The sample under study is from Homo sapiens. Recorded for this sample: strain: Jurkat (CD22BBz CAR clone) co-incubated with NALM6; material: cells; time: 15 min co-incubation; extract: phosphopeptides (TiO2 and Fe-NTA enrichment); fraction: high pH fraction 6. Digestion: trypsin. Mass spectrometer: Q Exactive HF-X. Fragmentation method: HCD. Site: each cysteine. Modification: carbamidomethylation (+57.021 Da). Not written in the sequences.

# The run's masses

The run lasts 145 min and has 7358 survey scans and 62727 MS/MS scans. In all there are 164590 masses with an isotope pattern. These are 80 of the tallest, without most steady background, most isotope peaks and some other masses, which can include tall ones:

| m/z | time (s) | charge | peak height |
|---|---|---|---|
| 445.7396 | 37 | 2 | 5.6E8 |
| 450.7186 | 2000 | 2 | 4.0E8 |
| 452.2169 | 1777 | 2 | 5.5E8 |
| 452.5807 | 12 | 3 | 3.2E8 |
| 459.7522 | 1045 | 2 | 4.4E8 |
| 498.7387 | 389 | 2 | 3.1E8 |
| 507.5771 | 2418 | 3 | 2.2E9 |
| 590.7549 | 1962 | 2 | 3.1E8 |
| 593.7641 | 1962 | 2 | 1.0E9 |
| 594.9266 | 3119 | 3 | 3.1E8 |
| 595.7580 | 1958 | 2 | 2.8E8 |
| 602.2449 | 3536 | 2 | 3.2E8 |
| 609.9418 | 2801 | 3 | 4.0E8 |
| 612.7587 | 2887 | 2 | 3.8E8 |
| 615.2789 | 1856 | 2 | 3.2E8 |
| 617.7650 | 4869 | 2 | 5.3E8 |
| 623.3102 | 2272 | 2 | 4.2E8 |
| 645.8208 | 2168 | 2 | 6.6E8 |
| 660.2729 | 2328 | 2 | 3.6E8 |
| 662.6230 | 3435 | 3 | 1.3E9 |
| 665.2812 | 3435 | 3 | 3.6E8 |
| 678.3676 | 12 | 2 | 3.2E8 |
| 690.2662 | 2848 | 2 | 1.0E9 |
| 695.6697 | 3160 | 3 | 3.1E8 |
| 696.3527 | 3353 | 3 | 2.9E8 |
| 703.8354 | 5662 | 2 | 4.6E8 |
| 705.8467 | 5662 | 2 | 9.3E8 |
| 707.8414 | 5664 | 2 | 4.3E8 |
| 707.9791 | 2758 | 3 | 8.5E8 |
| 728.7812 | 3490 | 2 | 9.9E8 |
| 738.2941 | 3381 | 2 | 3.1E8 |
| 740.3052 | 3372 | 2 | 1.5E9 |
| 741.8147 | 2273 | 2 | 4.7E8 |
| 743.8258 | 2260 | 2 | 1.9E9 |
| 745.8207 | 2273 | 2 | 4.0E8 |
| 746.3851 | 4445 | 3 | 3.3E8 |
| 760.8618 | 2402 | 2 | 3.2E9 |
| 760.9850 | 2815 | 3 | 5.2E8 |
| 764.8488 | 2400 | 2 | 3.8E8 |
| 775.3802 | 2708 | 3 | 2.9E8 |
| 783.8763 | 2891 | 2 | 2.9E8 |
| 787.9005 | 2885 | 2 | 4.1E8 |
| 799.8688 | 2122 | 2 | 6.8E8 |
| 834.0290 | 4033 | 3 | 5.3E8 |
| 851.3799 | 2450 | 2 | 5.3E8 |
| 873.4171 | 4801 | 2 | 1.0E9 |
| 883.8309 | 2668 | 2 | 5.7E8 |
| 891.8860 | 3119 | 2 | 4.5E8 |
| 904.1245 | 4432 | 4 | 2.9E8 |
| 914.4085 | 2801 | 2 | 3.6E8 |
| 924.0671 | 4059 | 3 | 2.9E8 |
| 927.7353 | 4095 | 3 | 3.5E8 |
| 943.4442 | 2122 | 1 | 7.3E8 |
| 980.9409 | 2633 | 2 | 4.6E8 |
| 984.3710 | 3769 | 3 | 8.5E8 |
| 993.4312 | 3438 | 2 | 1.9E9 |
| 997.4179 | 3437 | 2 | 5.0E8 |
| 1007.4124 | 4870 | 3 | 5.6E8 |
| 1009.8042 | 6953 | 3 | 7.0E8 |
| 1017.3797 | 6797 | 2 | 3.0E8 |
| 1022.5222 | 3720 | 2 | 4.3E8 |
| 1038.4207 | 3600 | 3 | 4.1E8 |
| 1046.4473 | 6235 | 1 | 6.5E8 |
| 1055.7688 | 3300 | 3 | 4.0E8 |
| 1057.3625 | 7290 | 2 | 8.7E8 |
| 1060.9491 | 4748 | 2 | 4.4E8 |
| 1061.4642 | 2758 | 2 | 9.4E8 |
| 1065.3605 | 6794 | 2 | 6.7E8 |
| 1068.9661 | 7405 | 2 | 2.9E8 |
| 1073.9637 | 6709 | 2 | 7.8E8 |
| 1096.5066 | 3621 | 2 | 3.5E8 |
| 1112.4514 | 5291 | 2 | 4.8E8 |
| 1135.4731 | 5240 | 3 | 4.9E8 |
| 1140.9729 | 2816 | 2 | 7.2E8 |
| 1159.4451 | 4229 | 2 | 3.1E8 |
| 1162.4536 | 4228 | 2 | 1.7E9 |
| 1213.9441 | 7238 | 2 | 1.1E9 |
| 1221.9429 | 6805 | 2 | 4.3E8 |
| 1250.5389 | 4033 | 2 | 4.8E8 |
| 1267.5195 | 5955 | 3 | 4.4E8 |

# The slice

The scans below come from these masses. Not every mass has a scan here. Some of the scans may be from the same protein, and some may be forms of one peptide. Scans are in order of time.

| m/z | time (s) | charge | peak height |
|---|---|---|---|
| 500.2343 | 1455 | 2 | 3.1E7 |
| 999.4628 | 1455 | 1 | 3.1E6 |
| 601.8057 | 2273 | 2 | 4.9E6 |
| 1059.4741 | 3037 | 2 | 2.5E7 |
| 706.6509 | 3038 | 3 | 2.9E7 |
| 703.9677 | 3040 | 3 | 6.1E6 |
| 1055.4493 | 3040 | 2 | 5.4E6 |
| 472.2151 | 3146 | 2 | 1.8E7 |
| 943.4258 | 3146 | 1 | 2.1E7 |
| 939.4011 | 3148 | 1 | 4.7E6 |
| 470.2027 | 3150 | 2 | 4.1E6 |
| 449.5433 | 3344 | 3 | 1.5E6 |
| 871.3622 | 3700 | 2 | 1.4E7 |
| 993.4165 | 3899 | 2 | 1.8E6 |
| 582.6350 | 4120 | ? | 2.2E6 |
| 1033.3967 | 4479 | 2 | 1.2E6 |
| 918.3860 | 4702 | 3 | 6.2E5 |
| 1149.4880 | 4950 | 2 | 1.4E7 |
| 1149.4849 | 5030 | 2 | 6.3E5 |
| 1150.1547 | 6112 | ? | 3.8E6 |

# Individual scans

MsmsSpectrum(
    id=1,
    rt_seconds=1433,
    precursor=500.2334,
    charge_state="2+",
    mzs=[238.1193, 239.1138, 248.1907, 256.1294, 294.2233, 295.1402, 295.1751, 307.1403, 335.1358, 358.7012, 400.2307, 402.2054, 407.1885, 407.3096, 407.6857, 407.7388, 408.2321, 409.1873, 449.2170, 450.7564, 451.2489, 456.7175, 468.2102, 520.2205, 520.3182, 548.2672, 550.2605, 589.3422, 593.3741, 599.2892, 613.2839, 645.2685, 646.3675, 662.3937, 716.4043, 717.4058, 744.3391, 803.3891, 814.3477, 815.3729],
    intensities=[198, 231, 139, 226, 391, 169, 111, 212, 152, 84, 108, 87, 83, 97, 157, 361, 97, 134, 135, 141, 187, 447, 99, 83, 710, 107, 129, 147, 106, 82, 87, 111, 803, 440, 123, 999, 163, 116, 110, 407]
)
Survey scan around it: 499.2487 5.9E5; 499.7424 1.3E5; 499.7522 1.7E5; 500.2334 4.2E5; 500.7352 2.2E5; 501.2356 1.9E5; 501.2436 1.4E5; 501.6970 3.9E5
Candidate sequences:
- SPAGS(ph)PELR(+6) (prob. 99%)
Protein: Chromosome alignment-maintaining phosphoprotein 1 (CHAMP1, Q96JM3)
Fragment matches: 238.1193 -> b3-18, 256.1294 -> b3, 294.2233 -> y2, 295.1402 -> b4-18, 295.1751 -> y5-98^2, 451.2489 -> precursor-98^2, 456.7175 -> y8^2, 520.3182 -> y4, 589.3422 -> y5-98, 646.3675 -> y6-98, 717.4058 -> y7-98, 744.3391 -> y6, 815.3729 -> y7

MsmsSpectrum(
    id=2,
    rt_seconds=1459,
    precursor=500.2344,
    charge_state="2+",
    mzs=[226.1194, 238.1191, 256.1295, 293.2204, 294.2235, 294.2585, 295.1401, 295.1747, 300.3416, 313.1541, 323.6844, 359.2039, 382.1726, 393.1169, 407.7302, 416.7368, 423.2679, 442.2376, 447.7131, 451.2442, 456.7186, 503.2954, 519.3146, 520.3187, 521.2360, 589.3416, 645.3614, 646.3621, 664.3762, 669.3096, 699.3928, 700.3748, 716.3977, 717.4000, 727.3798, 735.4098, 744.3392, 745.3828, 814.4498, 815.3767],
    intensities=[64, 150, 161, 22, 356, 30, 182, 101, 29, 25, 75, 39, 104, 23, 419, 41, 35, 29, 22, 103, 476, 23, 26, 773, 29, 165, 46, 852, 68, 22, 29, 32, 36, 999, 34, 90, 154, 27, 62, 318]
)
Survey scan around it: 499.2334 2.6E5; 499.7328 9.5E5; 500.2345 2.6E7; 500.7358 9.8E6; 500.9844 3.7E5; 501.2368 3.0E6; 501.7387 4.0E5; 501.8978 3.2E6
Same precursor as scan 1 and at about the same time. The peaks in common include that scan's b3, y2, y4, y6, y7 and y8^2.
Candidate sequences:
- SPAGS(ph)PELR(+6) (prob. 99%)
Protein: Chromosome alignment-maintaining phosphoprotein 1 (CHAMP1, Q96JM3)
Fragment matches: 226.1194 -> internal PAG, 238.1191 -> b3-18, 256.1295 -> b3, 294.2235 -> y2, 295.1401 -> b4-18, 295.1747 -> y5-98^2, 313.1541 -> b4, 323.6844 -> y6-98^2, 359.2039 -> y7-98^2, 382.1726 -> b5-98, 393.1169 -> internal PAGS(ph), 407.7302 -> y8-98^2, 423.2679 -> y3, 447.7131 -> y8-18^2, 451.2442 -> precursor-98^2, 456.7186 -> y8^2, 503.2954 -> y4-17, 520.3187 -> y4, 589.3416 -> y5-98, 646.3621 -> y6-98, 669.3096 -> y5-18, 717.4000 -> y7-98, 744.3392 -> y6, 814.4498 -> y8-98, 815.3767 -> y7

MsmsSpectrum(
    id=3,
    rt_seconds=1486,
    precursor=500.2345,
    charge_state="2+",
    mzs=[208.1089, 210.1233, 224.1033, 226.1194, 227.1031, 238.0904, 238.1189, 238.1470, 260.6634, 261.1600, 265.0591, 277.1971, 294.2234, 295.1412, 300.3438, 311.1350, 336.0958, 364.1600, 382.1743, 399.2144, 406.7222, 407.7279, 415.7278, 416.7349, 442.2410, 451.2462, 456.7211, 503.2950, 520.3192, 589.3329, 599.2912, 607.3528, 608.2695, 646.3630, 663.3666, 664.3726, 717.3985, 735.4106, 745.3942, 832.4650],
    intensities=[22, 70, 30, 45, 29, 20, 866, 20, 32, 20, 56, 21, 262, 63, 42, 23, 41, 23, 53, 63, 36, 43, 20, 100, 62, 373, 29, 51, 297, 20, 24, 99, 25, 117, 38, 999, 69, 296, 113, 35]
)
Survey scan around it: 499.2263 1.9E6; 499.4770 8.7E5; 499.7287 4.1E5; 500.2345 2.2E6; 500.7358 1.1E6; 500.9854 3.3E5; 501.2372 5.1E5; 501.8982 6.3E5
Candidate sequences:
- S(ph)PAGSPELR(+6) (prob. 99%)
Protein: Chromosome alignment-maintaining phosphoprotein 1 (CHAMP1, Q96JM3)
Fragment matches: 226.1194 -> internal PAG, 227.1031 -> internal PE, 238.1189 -> b3-98, 260.6634 -> y4^2, 265.0591 -> b2, 277.1971 -> y2-17, 294.2234 -> y2, 295.1412 -> b4-98, 336.0958 -> b3, 382.1743 -> b5-98, 407.7279 -> y8-18^2, 416.7349 -> y8^2, 451.2462 -> precursor-98^2, 503.2950 -> y4-17, 520.3192 -> y4, 607.3528 -> y5, 608.2695 -> b7-98, 646.3630 -> y6-18, 664.3726 -> y6, 717.3985 -> y7-18, 735.4106 -> y7, 832.4650 -> y8

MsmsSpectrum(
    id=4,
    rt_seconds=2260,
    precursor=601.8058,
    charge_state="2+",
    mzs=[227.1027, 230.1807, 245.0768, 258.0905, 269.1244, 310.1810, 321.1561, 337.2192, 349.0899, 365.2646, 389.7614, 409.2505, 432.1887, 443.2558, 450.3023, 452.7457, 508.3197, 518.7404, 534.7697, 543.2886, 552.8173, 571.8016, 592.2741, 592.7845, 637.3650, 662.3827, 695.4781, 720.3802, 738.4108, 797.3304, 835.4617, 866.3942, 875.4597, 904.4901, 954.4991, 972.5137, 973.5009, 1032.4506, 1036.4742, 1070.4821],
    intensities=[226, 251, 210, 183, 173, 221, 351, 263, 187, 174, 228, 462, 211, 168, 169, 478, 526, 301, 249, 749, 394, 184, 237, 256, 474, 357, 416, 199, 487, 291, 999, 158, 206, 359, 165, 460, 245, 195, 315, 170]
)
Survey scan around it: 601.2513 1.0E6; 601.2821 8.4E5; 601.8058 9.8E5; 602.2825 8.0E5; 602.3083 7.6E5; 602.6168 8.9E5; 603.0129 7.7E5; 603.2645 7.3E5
Candidate sequences:
- K(+4)PSGS(ph)PDLWK(+4) (prob. 55%)
- K(+4)PS(ph)GSPDLWK(+4) (prob. 45%)
Protein: Chromosome alignment-maintaining phosphoprotein 1 (CHAMP1, Q96JM3)
Fragment matches (first sequence): 230.1807 -> b2, 337.2192 -> y2, 443.2558 -> b5-98, 450.3023 -> y3, 552.8173 -> precursor-98^2, 662.3827 -> y5, 866.3942 -> b8, 875.4597 -> y8-98, 954.4991 -> b9-98, 972.5137 -> y9-98, 1070.4821 -> y9

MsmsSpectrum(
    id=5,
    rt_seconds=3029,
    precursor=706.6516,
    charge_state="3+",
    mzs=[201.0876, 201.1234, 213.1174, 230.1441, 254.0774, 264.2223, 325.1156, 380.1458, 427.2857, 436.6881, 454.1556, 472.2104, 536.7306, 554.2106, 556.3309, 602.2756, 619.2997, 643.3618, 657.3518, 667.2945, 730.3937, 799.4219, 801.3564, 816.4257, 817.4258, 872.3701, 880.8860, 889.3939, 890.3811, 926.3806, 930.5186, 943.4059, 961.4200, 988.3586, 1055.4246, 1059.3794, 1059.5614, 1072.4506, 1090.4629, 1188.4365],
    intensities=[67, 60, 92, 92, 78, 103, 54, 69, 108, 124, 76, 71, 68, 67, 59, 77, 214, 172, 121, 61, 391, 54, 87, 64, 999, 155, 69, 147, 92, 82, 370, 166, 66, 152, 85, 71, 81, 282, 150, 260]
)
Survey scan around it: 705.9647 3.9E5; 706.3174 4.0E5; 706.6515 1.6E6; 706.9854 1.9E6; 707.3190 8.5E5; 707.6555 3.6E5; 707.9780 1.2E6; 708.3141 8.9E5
Candidate sequences:
- K(+4)DNQES(ph)SDAELSSSEYIK(+4) (prob. 75%)
- K(+4)DNQESS(ph)DAELSSSEYIK(+4) (prob. 25%)
Protein: Chromosome alignment-maintaining phosphoprotein 1 (CHAMP1, Q96JM3)
Fragment matches (first sequence): 201.0876 -> internal AE, 201.1234 -> internal LS, 230.1441 -> b2-18, 264.2223 -> y2, 380.1458 -> internal SEY, 427.2857 -> y3, 556.3309 -> y4, 602.2756 -> b5-17, 619.2997 -> b5, 643.3618 -> y5, 730.3937 -> y6, 799.4219 -> y7-18, 817.4258 -> y7, 890.3811 -> b8-98, 930.5186 -> y8, 961.4200 -> b9-98, 988.3586 -> b8, 1059.5614 -> y9, 1090.4629 -> b10-98, 1188.4365 -> b10

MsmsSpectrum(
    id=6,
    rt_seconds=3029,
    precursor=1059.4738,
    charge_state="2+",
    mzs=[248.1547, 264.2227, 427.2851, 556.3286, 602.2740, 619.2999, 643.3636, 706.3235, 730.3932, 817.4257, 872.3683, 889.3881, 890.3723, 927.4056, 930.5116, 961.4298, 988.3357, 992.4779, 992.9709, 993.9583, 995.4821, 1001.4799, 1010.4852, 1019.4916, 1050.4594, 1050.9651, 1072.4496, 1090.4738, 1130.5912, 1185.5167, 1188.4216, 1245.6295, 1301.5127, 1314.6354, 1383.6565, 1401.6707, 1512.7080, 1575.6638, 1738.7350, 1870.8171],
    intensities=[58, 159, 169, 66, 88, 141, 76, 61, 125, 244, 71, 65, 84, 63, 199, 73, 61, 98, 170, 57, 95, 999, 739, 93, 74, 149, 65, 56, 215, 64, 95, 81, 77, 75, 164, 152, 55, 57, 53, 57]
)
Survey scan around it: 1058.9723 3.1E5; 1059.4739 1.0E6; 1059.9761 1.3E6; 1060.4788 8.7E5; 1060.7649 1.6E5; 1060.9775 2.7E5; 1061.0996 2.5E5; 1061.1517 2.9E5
Candidate sequences:
- K(+4)DNQESS(ph)DAELSSSEYIK(+4) (prob. 95%)
- K(+4)DNQES(ph)SDAELSSSEYIK(+4) (prob. 5%)
Protein: Chromosome alignment-maintaining phosphoprotein 1 (CHAMP1, Q96JM3)
Fragment matches (first sequence): 248.1547 -> b2, 264.2227 -> y2, 427.2851 -> y3, 556.3286 -> y4, 602.2740 -> b5-17, 619.2999 -> b5, 643.3636 -> y5, 706.3235 -> b6, 730.3932 -> y6, 817.4257 -> y7, 890.3723 -> b8-98, 930.5116 -> y8, 1010.4852 -> precursor-98^2, 1050.4594 -> precursor-18^2, 1050.9651 -> precursor-17^2, 1130.5912 -> y10, 1245.6295 -> y11, 1301.5127 -> b11, 1314.6354 -> y12-98, 1401.6707 -> y13-98, 1738.7350 -> y15-18

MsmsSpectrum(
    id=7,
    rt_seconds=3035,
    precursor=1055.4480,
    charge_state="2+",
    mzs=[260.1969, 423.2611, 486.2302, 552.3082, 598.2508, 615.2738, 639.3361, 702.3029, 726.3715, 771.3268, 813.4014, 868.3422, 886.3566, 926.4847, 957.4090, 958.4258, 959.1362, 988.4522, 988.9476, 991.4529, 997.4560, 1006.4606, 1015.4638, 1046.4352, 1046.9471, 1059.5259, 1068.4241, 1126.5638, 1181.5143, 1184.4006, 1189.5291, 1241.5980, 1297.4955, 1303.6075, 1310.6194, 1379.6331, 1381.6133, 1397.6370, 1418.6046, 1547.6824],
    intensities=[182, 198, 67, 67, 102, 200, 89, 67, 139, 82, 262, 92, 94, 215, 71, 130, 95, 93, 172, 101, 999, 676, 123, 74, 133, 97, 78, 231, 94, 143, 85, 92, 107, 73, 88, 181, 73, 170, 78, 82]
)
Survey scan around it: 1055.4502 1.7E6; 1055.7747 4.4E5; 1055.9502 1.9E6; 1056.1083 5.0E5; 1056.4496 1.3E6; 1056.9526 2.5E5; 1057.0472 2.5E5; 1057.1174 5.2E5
Candidate sequences:
- KDNQESS(ph)DAELSSSEYIK (prob. 98%)
Protein: Chromosome alignment-maintaining phosphoprotein 1 (CHAMP1, Q96JM3)
Fragment matches: 260.1969 -> y2, 423.2611 -> y3, 486.2302 -> b4, 552.3082 -> y4, 598.2508 -> b5-17, 615.2738 -> b5, 639.3361 -> y5, 702.3029 -> b6, 726.3715 -> y6, 771.3268 -> b7-98, 813.4014 -> y7, 886.3566 -> b8-98, 926.4847 -> y8, 1006.4606 -> precursor-98^2, 1046.4352 -> precursor-18^2, 1126.5638 -> y10, 1184.4006 -> b10, 1241.5980 -> y11, 1297.4955 -> b11, 1310.6194 -> y12-98, 1397.6370 -> y13-98

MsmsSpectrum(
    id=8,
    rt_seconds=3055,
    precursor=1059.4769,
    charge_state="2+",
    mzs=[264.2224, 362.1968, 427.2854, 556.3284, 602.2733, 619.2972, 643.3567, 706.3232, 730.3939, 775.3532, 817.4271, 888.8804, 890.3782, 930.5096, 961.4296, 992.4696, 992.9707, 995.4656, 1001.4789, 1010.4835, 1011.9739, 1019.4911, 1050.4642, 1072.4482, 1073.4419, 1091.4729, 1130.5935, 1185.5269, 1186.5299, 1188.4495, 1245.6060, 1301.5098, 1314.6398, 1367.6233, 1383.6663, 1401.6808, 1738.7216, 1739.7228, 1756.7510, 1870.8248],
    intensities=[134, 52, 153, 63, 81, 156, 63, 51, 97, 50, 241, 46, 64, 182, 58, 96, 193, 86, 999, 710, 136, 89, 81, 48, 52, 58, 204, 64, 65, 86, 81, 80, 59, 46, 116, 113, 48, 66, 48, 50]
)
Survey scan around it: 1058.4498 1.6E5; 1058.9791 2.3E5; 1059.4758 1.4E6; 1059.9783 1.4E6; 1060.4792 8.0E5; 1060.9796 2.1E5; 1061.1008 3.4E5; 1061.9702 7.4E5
The same precursor as scan 6 and at about the same time. Recurring here: scan 6's y3, y4, y5, y6, y7, y8, y10 and y11.
Candidate sequences:
- K(+4)DNQESS(ph)DAELSSSEYIK(+4) (prob. 95%)
Protein: Chromosome alignment-maintaining phosphoprotein 1 (CHAMP1, Q96JM3)
Fragment matches: 264.2224 -> y2, 362.1968 -> b3, 427.2854 -> y3, 556.3284 -> y4, 602.2733 -> b5-17, 619.2972 -> b5, 643.3567 -> y5, 706.3232 -> b6, 730.3939 -> y6, 775.3532 -> b7-98, 817.4271 -> y7, 890.3782 -> b8-98, 930.5096 -> y8, 961.4296 -> b9-98, 1010.4835 -> precursor-98^2, 1050.4642 -> precursor-18^2, 1130.5935 -> y10, 1188.4495 -> b10, 1245.6060 -> y11, 1301.5098 -> b11, 1314.6398 -> y12-98, 1401.6808 -> y13-98, 1738.7216 -> y15-18, 1739.7228 -> y15-17, 1756.7510 -> y15, 1870.8248 -> y16

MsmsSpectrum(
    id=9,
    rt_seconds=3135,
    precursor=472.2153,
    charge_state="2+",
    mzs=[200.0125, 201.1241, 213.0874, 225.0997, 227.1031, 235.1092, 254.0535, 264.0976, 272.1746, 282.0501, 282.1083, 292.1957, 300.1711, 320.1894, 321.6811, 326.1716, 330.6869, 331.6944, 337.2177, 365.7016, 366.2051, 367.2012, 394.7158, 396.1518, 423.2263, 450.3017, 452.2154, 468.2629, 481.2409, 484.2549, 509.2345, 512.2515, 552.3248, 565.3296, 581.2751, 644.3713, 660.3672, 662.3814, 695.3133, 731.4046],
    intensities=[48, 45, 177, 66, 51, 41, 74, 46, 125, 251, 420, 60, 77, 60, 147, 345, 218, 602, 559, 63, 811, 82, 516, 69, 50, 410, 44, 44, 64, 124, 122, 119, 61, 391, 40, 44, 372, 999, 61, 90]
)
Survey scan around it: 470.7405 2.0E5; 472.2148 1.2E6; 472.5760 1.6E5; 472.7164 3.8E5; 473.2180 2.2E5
Candidate sequences:
- GGS(ph)PDLWK(+4) (prob. 99%)
Protein: Chromosome alignment-maintaining phosphoprotein 1 (CHAMP1, Q96JM3)
Fragment matches: 213.0874 -> internal PD, 254.0535 -> a3, 272.1746 -> internal LW-28, 282.0501 -> b3, 300.1711 -> internal LW, 320.1894 -> y2-17, 326.1716 -> internal PDL, 331.6944 -> y5^2, 337.2177 -> y2, 366.2051 -> y6-98^2, 394.7158 -> y7-98^2, 396.1518 -> b5-98, 423.2263 -> precursor-98^2, 450.3017 -> y3, 509.2345 -> b6-98, 512.2515 -> internal PDLW, 565.3296 -> y4, 644.3713 -> y5-18, 662.3814 -> y5, 695.3133 -> b7-98, 731.4046 -> y6-98

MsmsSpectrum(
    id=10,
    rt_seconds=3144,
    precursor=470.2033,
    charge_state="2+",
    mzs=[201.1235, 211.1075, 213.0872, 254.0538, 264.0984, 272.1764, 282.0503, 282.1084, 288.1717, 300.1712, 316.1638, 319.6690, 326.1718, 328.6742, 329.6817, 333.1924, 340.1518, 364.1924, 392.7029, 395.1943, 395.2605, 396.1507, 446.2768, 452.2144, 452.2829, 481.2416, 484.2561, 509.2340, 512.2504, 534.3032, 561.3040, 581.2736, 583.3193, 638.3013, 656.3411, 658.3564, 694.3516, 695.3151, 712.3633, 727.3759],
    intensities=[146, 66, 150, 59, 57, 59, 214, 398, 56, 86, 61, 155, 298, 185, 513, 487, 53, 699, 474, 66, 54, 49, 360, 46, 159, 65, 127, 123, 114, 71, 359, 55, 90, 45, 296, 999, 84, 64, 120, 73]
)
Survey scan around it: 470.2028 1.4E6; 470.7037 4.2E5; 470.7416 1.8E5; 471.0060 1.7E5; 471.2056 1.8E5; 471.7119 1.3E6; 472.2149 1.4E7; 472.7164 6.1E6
Relative to scan 9, this peptide measures about 4.02 Da lighter. Shared peaks include that scan's b3. Moved by the same mass, divided by the ion's charge: scan 9's y2 to 333.1924, y3 to 446.2768, y4 to 561.3040, y5 to 658.3564, y5^2 to 329.6817.
Candidate sequences:
- GGS(ph)PDLWK (prob. 99%)
Protein: Chromosome alignment-maintaining phosphoprotein 1 (CHAMP1, Q96JM3)
Fragment matches: 213.0872 -> internal PD, 254.0538 -> a3, 272.1764 -> internal LW-28, 282.0503 -> b3, 300.1712 -> internal LW, 316.1638 -> y2-17, 326.1718 -> internal PDL, 329.6817 -> y5^2, 333.1924 -> y2, 364.1924 -> y6-98^2, 392.7029 -> y7-98^2, 396.1507 -> b5-98, 446.2768 -> y3, 509.2340 -> b6-98, 512.2504 -> internal PDLW, 561.3040 -> y4, 658.3564 -> y5, 695.3151 -> b7-98, 727.3759 -> y6-98

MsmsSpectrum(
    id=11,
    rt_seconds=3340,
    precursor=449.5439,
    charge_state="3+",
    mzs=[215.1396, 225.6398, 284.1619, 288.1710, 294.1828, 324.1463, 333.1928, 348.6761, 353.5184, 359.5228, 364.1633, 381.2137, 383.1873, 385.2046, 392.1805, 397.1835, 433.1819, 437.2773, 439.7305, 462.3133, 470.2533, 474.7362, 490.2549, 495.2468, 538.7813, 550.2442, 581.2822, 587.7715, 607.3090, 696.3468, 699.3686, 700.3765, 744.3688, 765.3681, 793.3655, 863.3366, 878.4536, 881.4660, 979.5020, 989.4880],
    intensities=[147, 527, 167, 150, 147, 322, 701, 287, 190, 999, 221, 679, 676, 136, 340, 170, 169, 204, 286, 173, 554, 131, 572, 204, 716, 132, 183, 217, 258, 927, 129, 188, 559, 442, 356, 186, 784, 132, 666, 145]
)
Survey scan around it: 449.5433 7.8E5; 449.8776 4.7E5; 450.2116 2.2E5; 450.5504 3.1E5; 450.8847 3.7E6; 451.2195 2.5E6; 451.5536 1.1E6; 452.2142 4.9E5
Candidate sequences:
- TAPTLS(ph)PEHWK (prob. 99%)
Protein: Chromosome alignment-maintaining phosphoprotein 1 (CHAMP1, Q96JM3)
Fragment matches: 215.1396 -> internal TL, 324.1463 -> internal HW, 333.1928 -> y2, 348.6761 -> y5^2, 364.1633 -> internal PEH, 383.1873 -> y6-98^2, 392.1805 -> y9^3, 439.7305 -> y7-98^2, 470.2533 -> y3, 490.2549 -> y8-98^2, 538.7813 -> y9-98^2, 550.2442 -> internal PEHW, 581.2822 -> y4-18, 587.7715 -> y9^2, 696.3468 -> y5, 765.3681 -> y6-98, 863.3366 -> y6, 878.4536 -> y7-98, 979.5020 -> y8-98

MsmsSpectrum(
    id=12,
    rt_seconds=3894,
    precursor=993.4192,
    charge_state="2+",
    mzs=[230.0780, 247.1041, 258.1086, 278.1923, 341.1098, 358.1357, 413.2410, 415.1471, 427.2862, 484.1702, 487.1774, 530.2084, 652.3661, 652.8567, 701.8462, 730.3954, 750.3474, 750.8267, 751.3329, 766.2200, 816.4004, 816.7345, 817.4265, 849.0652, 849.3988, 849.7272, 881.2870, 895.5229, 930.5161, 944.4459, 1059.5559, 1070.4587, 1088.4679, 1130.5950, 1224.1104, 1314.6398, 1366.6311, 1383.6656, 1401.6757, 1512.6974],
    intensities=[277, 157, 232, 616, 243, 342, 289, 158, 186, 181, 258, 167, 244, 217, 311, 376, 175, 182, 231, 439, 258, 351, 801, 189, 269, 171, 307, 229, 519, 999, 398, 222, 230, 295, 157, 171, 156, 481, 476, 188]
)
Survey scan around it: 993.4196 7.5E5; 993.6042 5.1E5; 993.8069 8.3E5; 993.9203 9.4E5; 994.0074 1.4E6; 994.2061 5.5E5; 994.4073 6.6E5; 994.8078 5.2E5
Relative to scan 6, this peptide measures about 132.11 Da lighter. Shared peaks include scan 6's y3, y6, y7, y8 and y10.
Candidate sequences:
- DNQESS(ph)DAELSSSEYIK(+4) (prob. 80%)
- DNQES(ph)SDAELSSSEYIK(+4) (prob. 10%)
Protein: Chromosome alignment-maintaining phosphoprotein 1 (CHAMP1, Q96JM3)
Fragment matches (first sequence): 230.0780 -> b2, 341.1098 -> b3-17, 358.1357 -> b3, 427.2862 -> y3, 487.1774 -> b4, 730.3954 -> y6, 817.4265 -> y7, 930.5161 -> y8, 1059.5559 -> y9, 1130.5950 -> y10, 1314.6398 -> y12-98, 1401.6757 -> y13-98

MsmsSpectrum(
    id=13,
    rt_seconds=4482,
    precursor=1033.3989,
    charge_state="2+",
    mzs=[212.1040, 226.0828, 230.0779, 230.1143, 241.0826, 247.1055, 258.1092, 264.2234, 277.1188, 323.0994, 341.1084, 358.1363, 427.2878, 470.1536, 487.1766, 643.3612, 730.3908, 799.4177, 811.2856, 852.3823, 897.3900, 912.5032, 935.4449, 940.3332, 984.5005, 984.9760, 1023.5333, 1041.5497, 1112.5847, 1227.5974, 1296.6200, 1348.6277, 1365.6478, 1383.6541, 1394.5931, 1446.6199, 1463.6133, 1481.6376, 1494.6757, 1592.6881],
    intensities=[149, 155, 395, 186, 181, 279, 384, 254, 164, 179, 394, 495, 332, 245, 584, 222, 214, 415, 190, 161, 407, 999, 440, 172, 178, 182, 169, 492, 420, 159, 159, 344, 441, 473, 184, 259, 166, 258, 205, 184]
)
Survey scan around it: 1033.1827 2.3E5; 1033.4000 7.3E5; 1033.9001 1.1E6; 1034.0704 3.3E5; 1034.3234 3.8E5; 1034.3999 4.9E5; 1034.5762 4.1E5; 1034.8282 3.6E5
Relative to scan 6, this peptide measures about 52.15 Da lighter. Shared peaks include scan 6's y2, y3, y5 and y6.
Candidate sequences:
- DNQESS(ph)DAELS(ph)SSEYIK(+4) (prob. 65%)
- DNQES(ph)SDAELS(ph)SSEYIK(+4) (prob. 20%)
- DNQESS(ph)DAELSS(ph)SEYIK(+4) (prob. 5%)
Protein: Chromosome alignment-maintaining phosphoprotein 1 (CHAMP1, Q96JM3)
Fragment matches (first sequence): 230.0779 -> b2, 230.1143 -> internal QE-28, 258.1092 -> internal QE, 264.2234 -> y2, 341.1084 -> b3-17, 358.1363 -> b3, 427.2878 -> y3, 470.1536 -> b4-17, 487.1766 -> b4, 643.3612 -> y5, 730.3908 -> y6, 799.4177 -> y7-98, 897.3900 -> y7, 912.5032 -> y8-98, 1041.5497 -> y9-98, 1112.5847 -> y10-98, 1227.5974 -> y11-98, 1394.5931 -> y12-98, 1481.6376 -> y13-98

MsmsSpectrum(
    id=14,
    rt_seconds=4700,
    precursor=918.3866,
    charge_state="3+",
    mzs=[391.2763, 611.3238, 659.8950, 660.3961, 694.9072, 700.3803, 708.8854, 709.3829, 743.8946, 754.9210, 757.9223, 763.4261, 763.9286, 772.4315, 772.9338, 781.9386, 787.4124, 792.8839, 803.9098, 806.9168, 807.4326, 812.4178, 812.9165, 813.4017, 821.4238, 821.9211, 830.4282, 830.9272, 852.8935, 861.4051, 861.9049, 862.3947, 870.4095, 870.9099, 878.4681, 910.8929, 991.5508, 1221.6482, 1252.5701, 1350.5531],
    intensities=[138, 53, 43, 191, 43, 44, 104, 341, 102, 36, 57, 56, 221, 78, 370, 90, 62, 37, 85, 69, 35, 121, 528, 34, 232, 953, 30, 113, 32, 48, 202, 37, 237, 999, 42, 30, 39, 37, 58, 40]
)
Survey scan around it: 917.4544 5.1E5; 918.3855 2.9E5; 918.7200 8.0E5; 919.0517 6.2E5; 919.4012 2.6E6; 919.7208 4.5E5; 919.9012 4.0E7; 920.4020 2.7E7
Candidate sequences: unidentified

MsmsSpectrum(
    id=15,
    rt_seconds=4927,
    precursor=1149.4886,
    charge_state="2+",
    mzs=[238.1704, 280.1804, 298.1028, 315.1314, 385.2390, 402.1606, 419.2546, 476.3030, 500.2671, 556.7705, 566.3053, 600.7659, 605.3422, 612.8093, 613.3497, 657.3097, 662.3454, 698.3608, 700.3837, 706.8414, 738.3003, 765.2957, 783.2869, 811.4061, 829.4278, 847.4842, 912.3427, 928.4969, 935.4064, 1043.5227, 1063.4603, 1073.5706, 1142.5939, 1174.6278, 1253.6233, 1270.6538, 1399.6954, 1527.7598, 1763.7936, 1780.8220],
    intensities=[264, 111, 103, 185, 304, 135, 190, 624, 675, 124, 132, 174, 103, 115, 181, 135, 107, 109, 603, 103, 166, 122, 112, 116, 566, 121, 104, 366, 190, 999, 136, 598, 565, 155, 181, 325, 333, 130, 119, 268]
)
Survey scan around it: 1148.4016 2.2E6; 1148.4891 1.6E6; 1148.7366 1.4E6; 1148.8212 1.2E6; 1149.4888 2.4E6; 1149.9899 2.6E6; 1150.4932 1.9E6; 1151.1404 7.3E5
Candidate sequences:
- GQESS(ph)SDQEQVDVESIDFSK(+4) (prob. 50%)
- GQESSS(ph)DQEQVDVESIDFSK(+4) (prob. 45%)
- GQES(ph)SSDQEQVDVESIDFSK(+4) (prob. 5%)
Protein: Chromosome alignment-maintaining phosphoprotein 1 (CHAMP1, Q96JM3)
Fragment matches (first sequence): 238.1704 -> y2, 298.1028 -> b3-17, 315.1314 -> b3, 385.2390 -> y3, 402.1606 -> b4, 500.2671 -> y4, 613.3497 -> y5, 700.3837 -> y6, 829.4278 -> y7, 928.4969 -> y8, 1043.5227 -> y9, 1142.5939 -> y10, 1253.6233 -> y11-17, 1270.6538 -> y11, 1399.6954 -> y12, 1527.7598 -> y13

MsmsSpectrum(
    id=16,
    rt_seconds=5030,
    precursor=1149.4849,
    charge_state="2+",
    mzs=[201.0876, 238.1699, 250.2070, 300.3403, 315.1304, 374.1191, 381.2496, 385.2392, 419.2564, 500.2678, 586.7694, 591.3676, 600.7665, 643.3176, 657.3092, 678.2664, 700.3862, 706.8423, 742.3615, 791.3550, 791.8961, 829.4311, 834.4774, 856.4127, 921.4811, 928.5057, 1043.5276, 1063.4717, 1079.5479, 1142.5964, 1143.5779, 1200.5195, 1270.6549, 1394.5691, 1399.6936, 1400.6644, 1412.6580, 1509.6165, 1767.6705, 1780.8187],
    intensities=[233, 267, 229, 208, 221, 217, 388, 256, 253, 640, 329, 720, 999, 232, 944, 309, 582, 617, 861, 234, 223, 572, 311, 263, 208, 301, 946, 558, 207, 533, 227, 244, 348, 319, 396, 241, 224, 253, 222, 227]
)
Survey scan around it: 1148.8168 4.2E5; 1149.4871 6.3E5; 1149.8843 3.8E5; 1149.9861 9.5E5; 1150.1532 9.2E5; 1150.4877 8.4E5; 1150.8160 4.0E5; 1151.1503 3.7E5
Candidate sequences:
- GQESSS(ph)DQEQVDVESIDFSK(+4) (prob. 45%)
- GQES(ph)SSDQEQVDVESIDFSK(+4) (prob. 30%)
- GQESS(ph)SDQEQVDVESIDFSK(+4) (prob. 25%)
Protein: Chromosome alignment-maintaining phosphoprotein 1 (CHAMP1, Q96JM3)
Fragment matches (first sequence): 238.1699 -> y2, 315.1304 -> b3, 385.2392 -> y3, 500.2678 -> y4, 700.3862 -> y6, 829.4311 -> y7, 856.4127 -> y15-98^2, 928.5057 -> y8, 1043.5276 -> y9, 1142.5964 -> y10, 1270.6549 -> y11, 1399.6936 -> y12

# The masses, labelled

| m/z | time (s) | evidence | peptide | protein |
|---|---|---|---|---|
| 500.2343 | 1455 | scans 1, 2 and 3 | SPAGS(ph)PELR(+6) | CHAMP1 |
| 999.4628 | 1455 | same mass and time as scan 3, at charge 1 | S(ph)PAGSPELR(+6) | CHAMP1 |
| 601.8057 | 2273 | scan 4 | K(+4)PSGS(ph)PDLWK(+4) (site uncertain) | CHAMP1 |
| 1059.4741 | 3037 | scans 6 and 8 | K(+4)DNQESS(ph)DAELSSSEYIK(+4) | CHAMP1 |
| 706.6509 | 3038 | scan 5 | K(+4)DNQES(ph)SDAELSSSEYIK(+4) (site uncertain) | CHAMP1 |
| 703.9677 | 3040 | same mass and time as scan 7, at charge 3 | KDNQESS(ph)DAELSSSEYIK | CHAMP1 |
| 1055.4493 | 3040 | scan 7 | KDNQESS(ph)DAELSSSEYIK | CHAMP1 |
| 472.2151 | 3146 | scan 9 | GGS(ph)PDLWK(+4) | CHAMP1 |
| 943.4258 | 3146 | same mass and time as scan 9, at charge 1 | GGS(ph)PDLWK(+4) | CHAMP1 |
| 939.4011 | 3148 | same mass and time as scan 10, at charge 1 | GGS(ph)PDLWK | CHAMP1 |
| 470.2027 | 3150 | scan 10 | GGS(ph)PDLWK | CHAMP1 |
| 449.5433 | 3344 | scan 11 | TAPTLS(ph)PEHWK | CHAMP1 |
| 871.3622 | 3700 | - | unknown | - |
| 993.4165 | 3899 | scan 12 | DNQESS(ph)DAELSSSEYIK(+4) (site uncertain) | CHAMP1 |
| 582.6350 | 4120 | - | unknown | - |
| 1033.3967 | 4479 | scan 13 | DNQESS(ph)DAELS(ph)SSEYIK(+4) (site uncertain) | CHAMP1 |
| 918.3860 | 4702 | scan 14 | unknown | - |
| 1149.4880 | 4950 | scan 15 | GQESS(ph)SDQEQVDVESIDFSK(+4) (site uncertain) | CHAMP1 |
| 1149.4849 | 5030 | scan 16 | GQESSS(ph)DQEQVDVESIDFSK(+4) (site uncertain) | CHAMP1 |
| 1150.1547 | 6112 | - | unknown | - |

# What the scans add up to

- Scans 1, 2, 3, 4, 5, 6, 7, 8, 9, 10, 11, 12, 13, 15 and 16: 7 peptides of Chromosome alignment-maintaining phosphoprotein 1 (CHAMP1, Q96JM3). These scans cover residues 400-410, 432-450, 474-481, 621-638 and 648-667 of its 812 residues.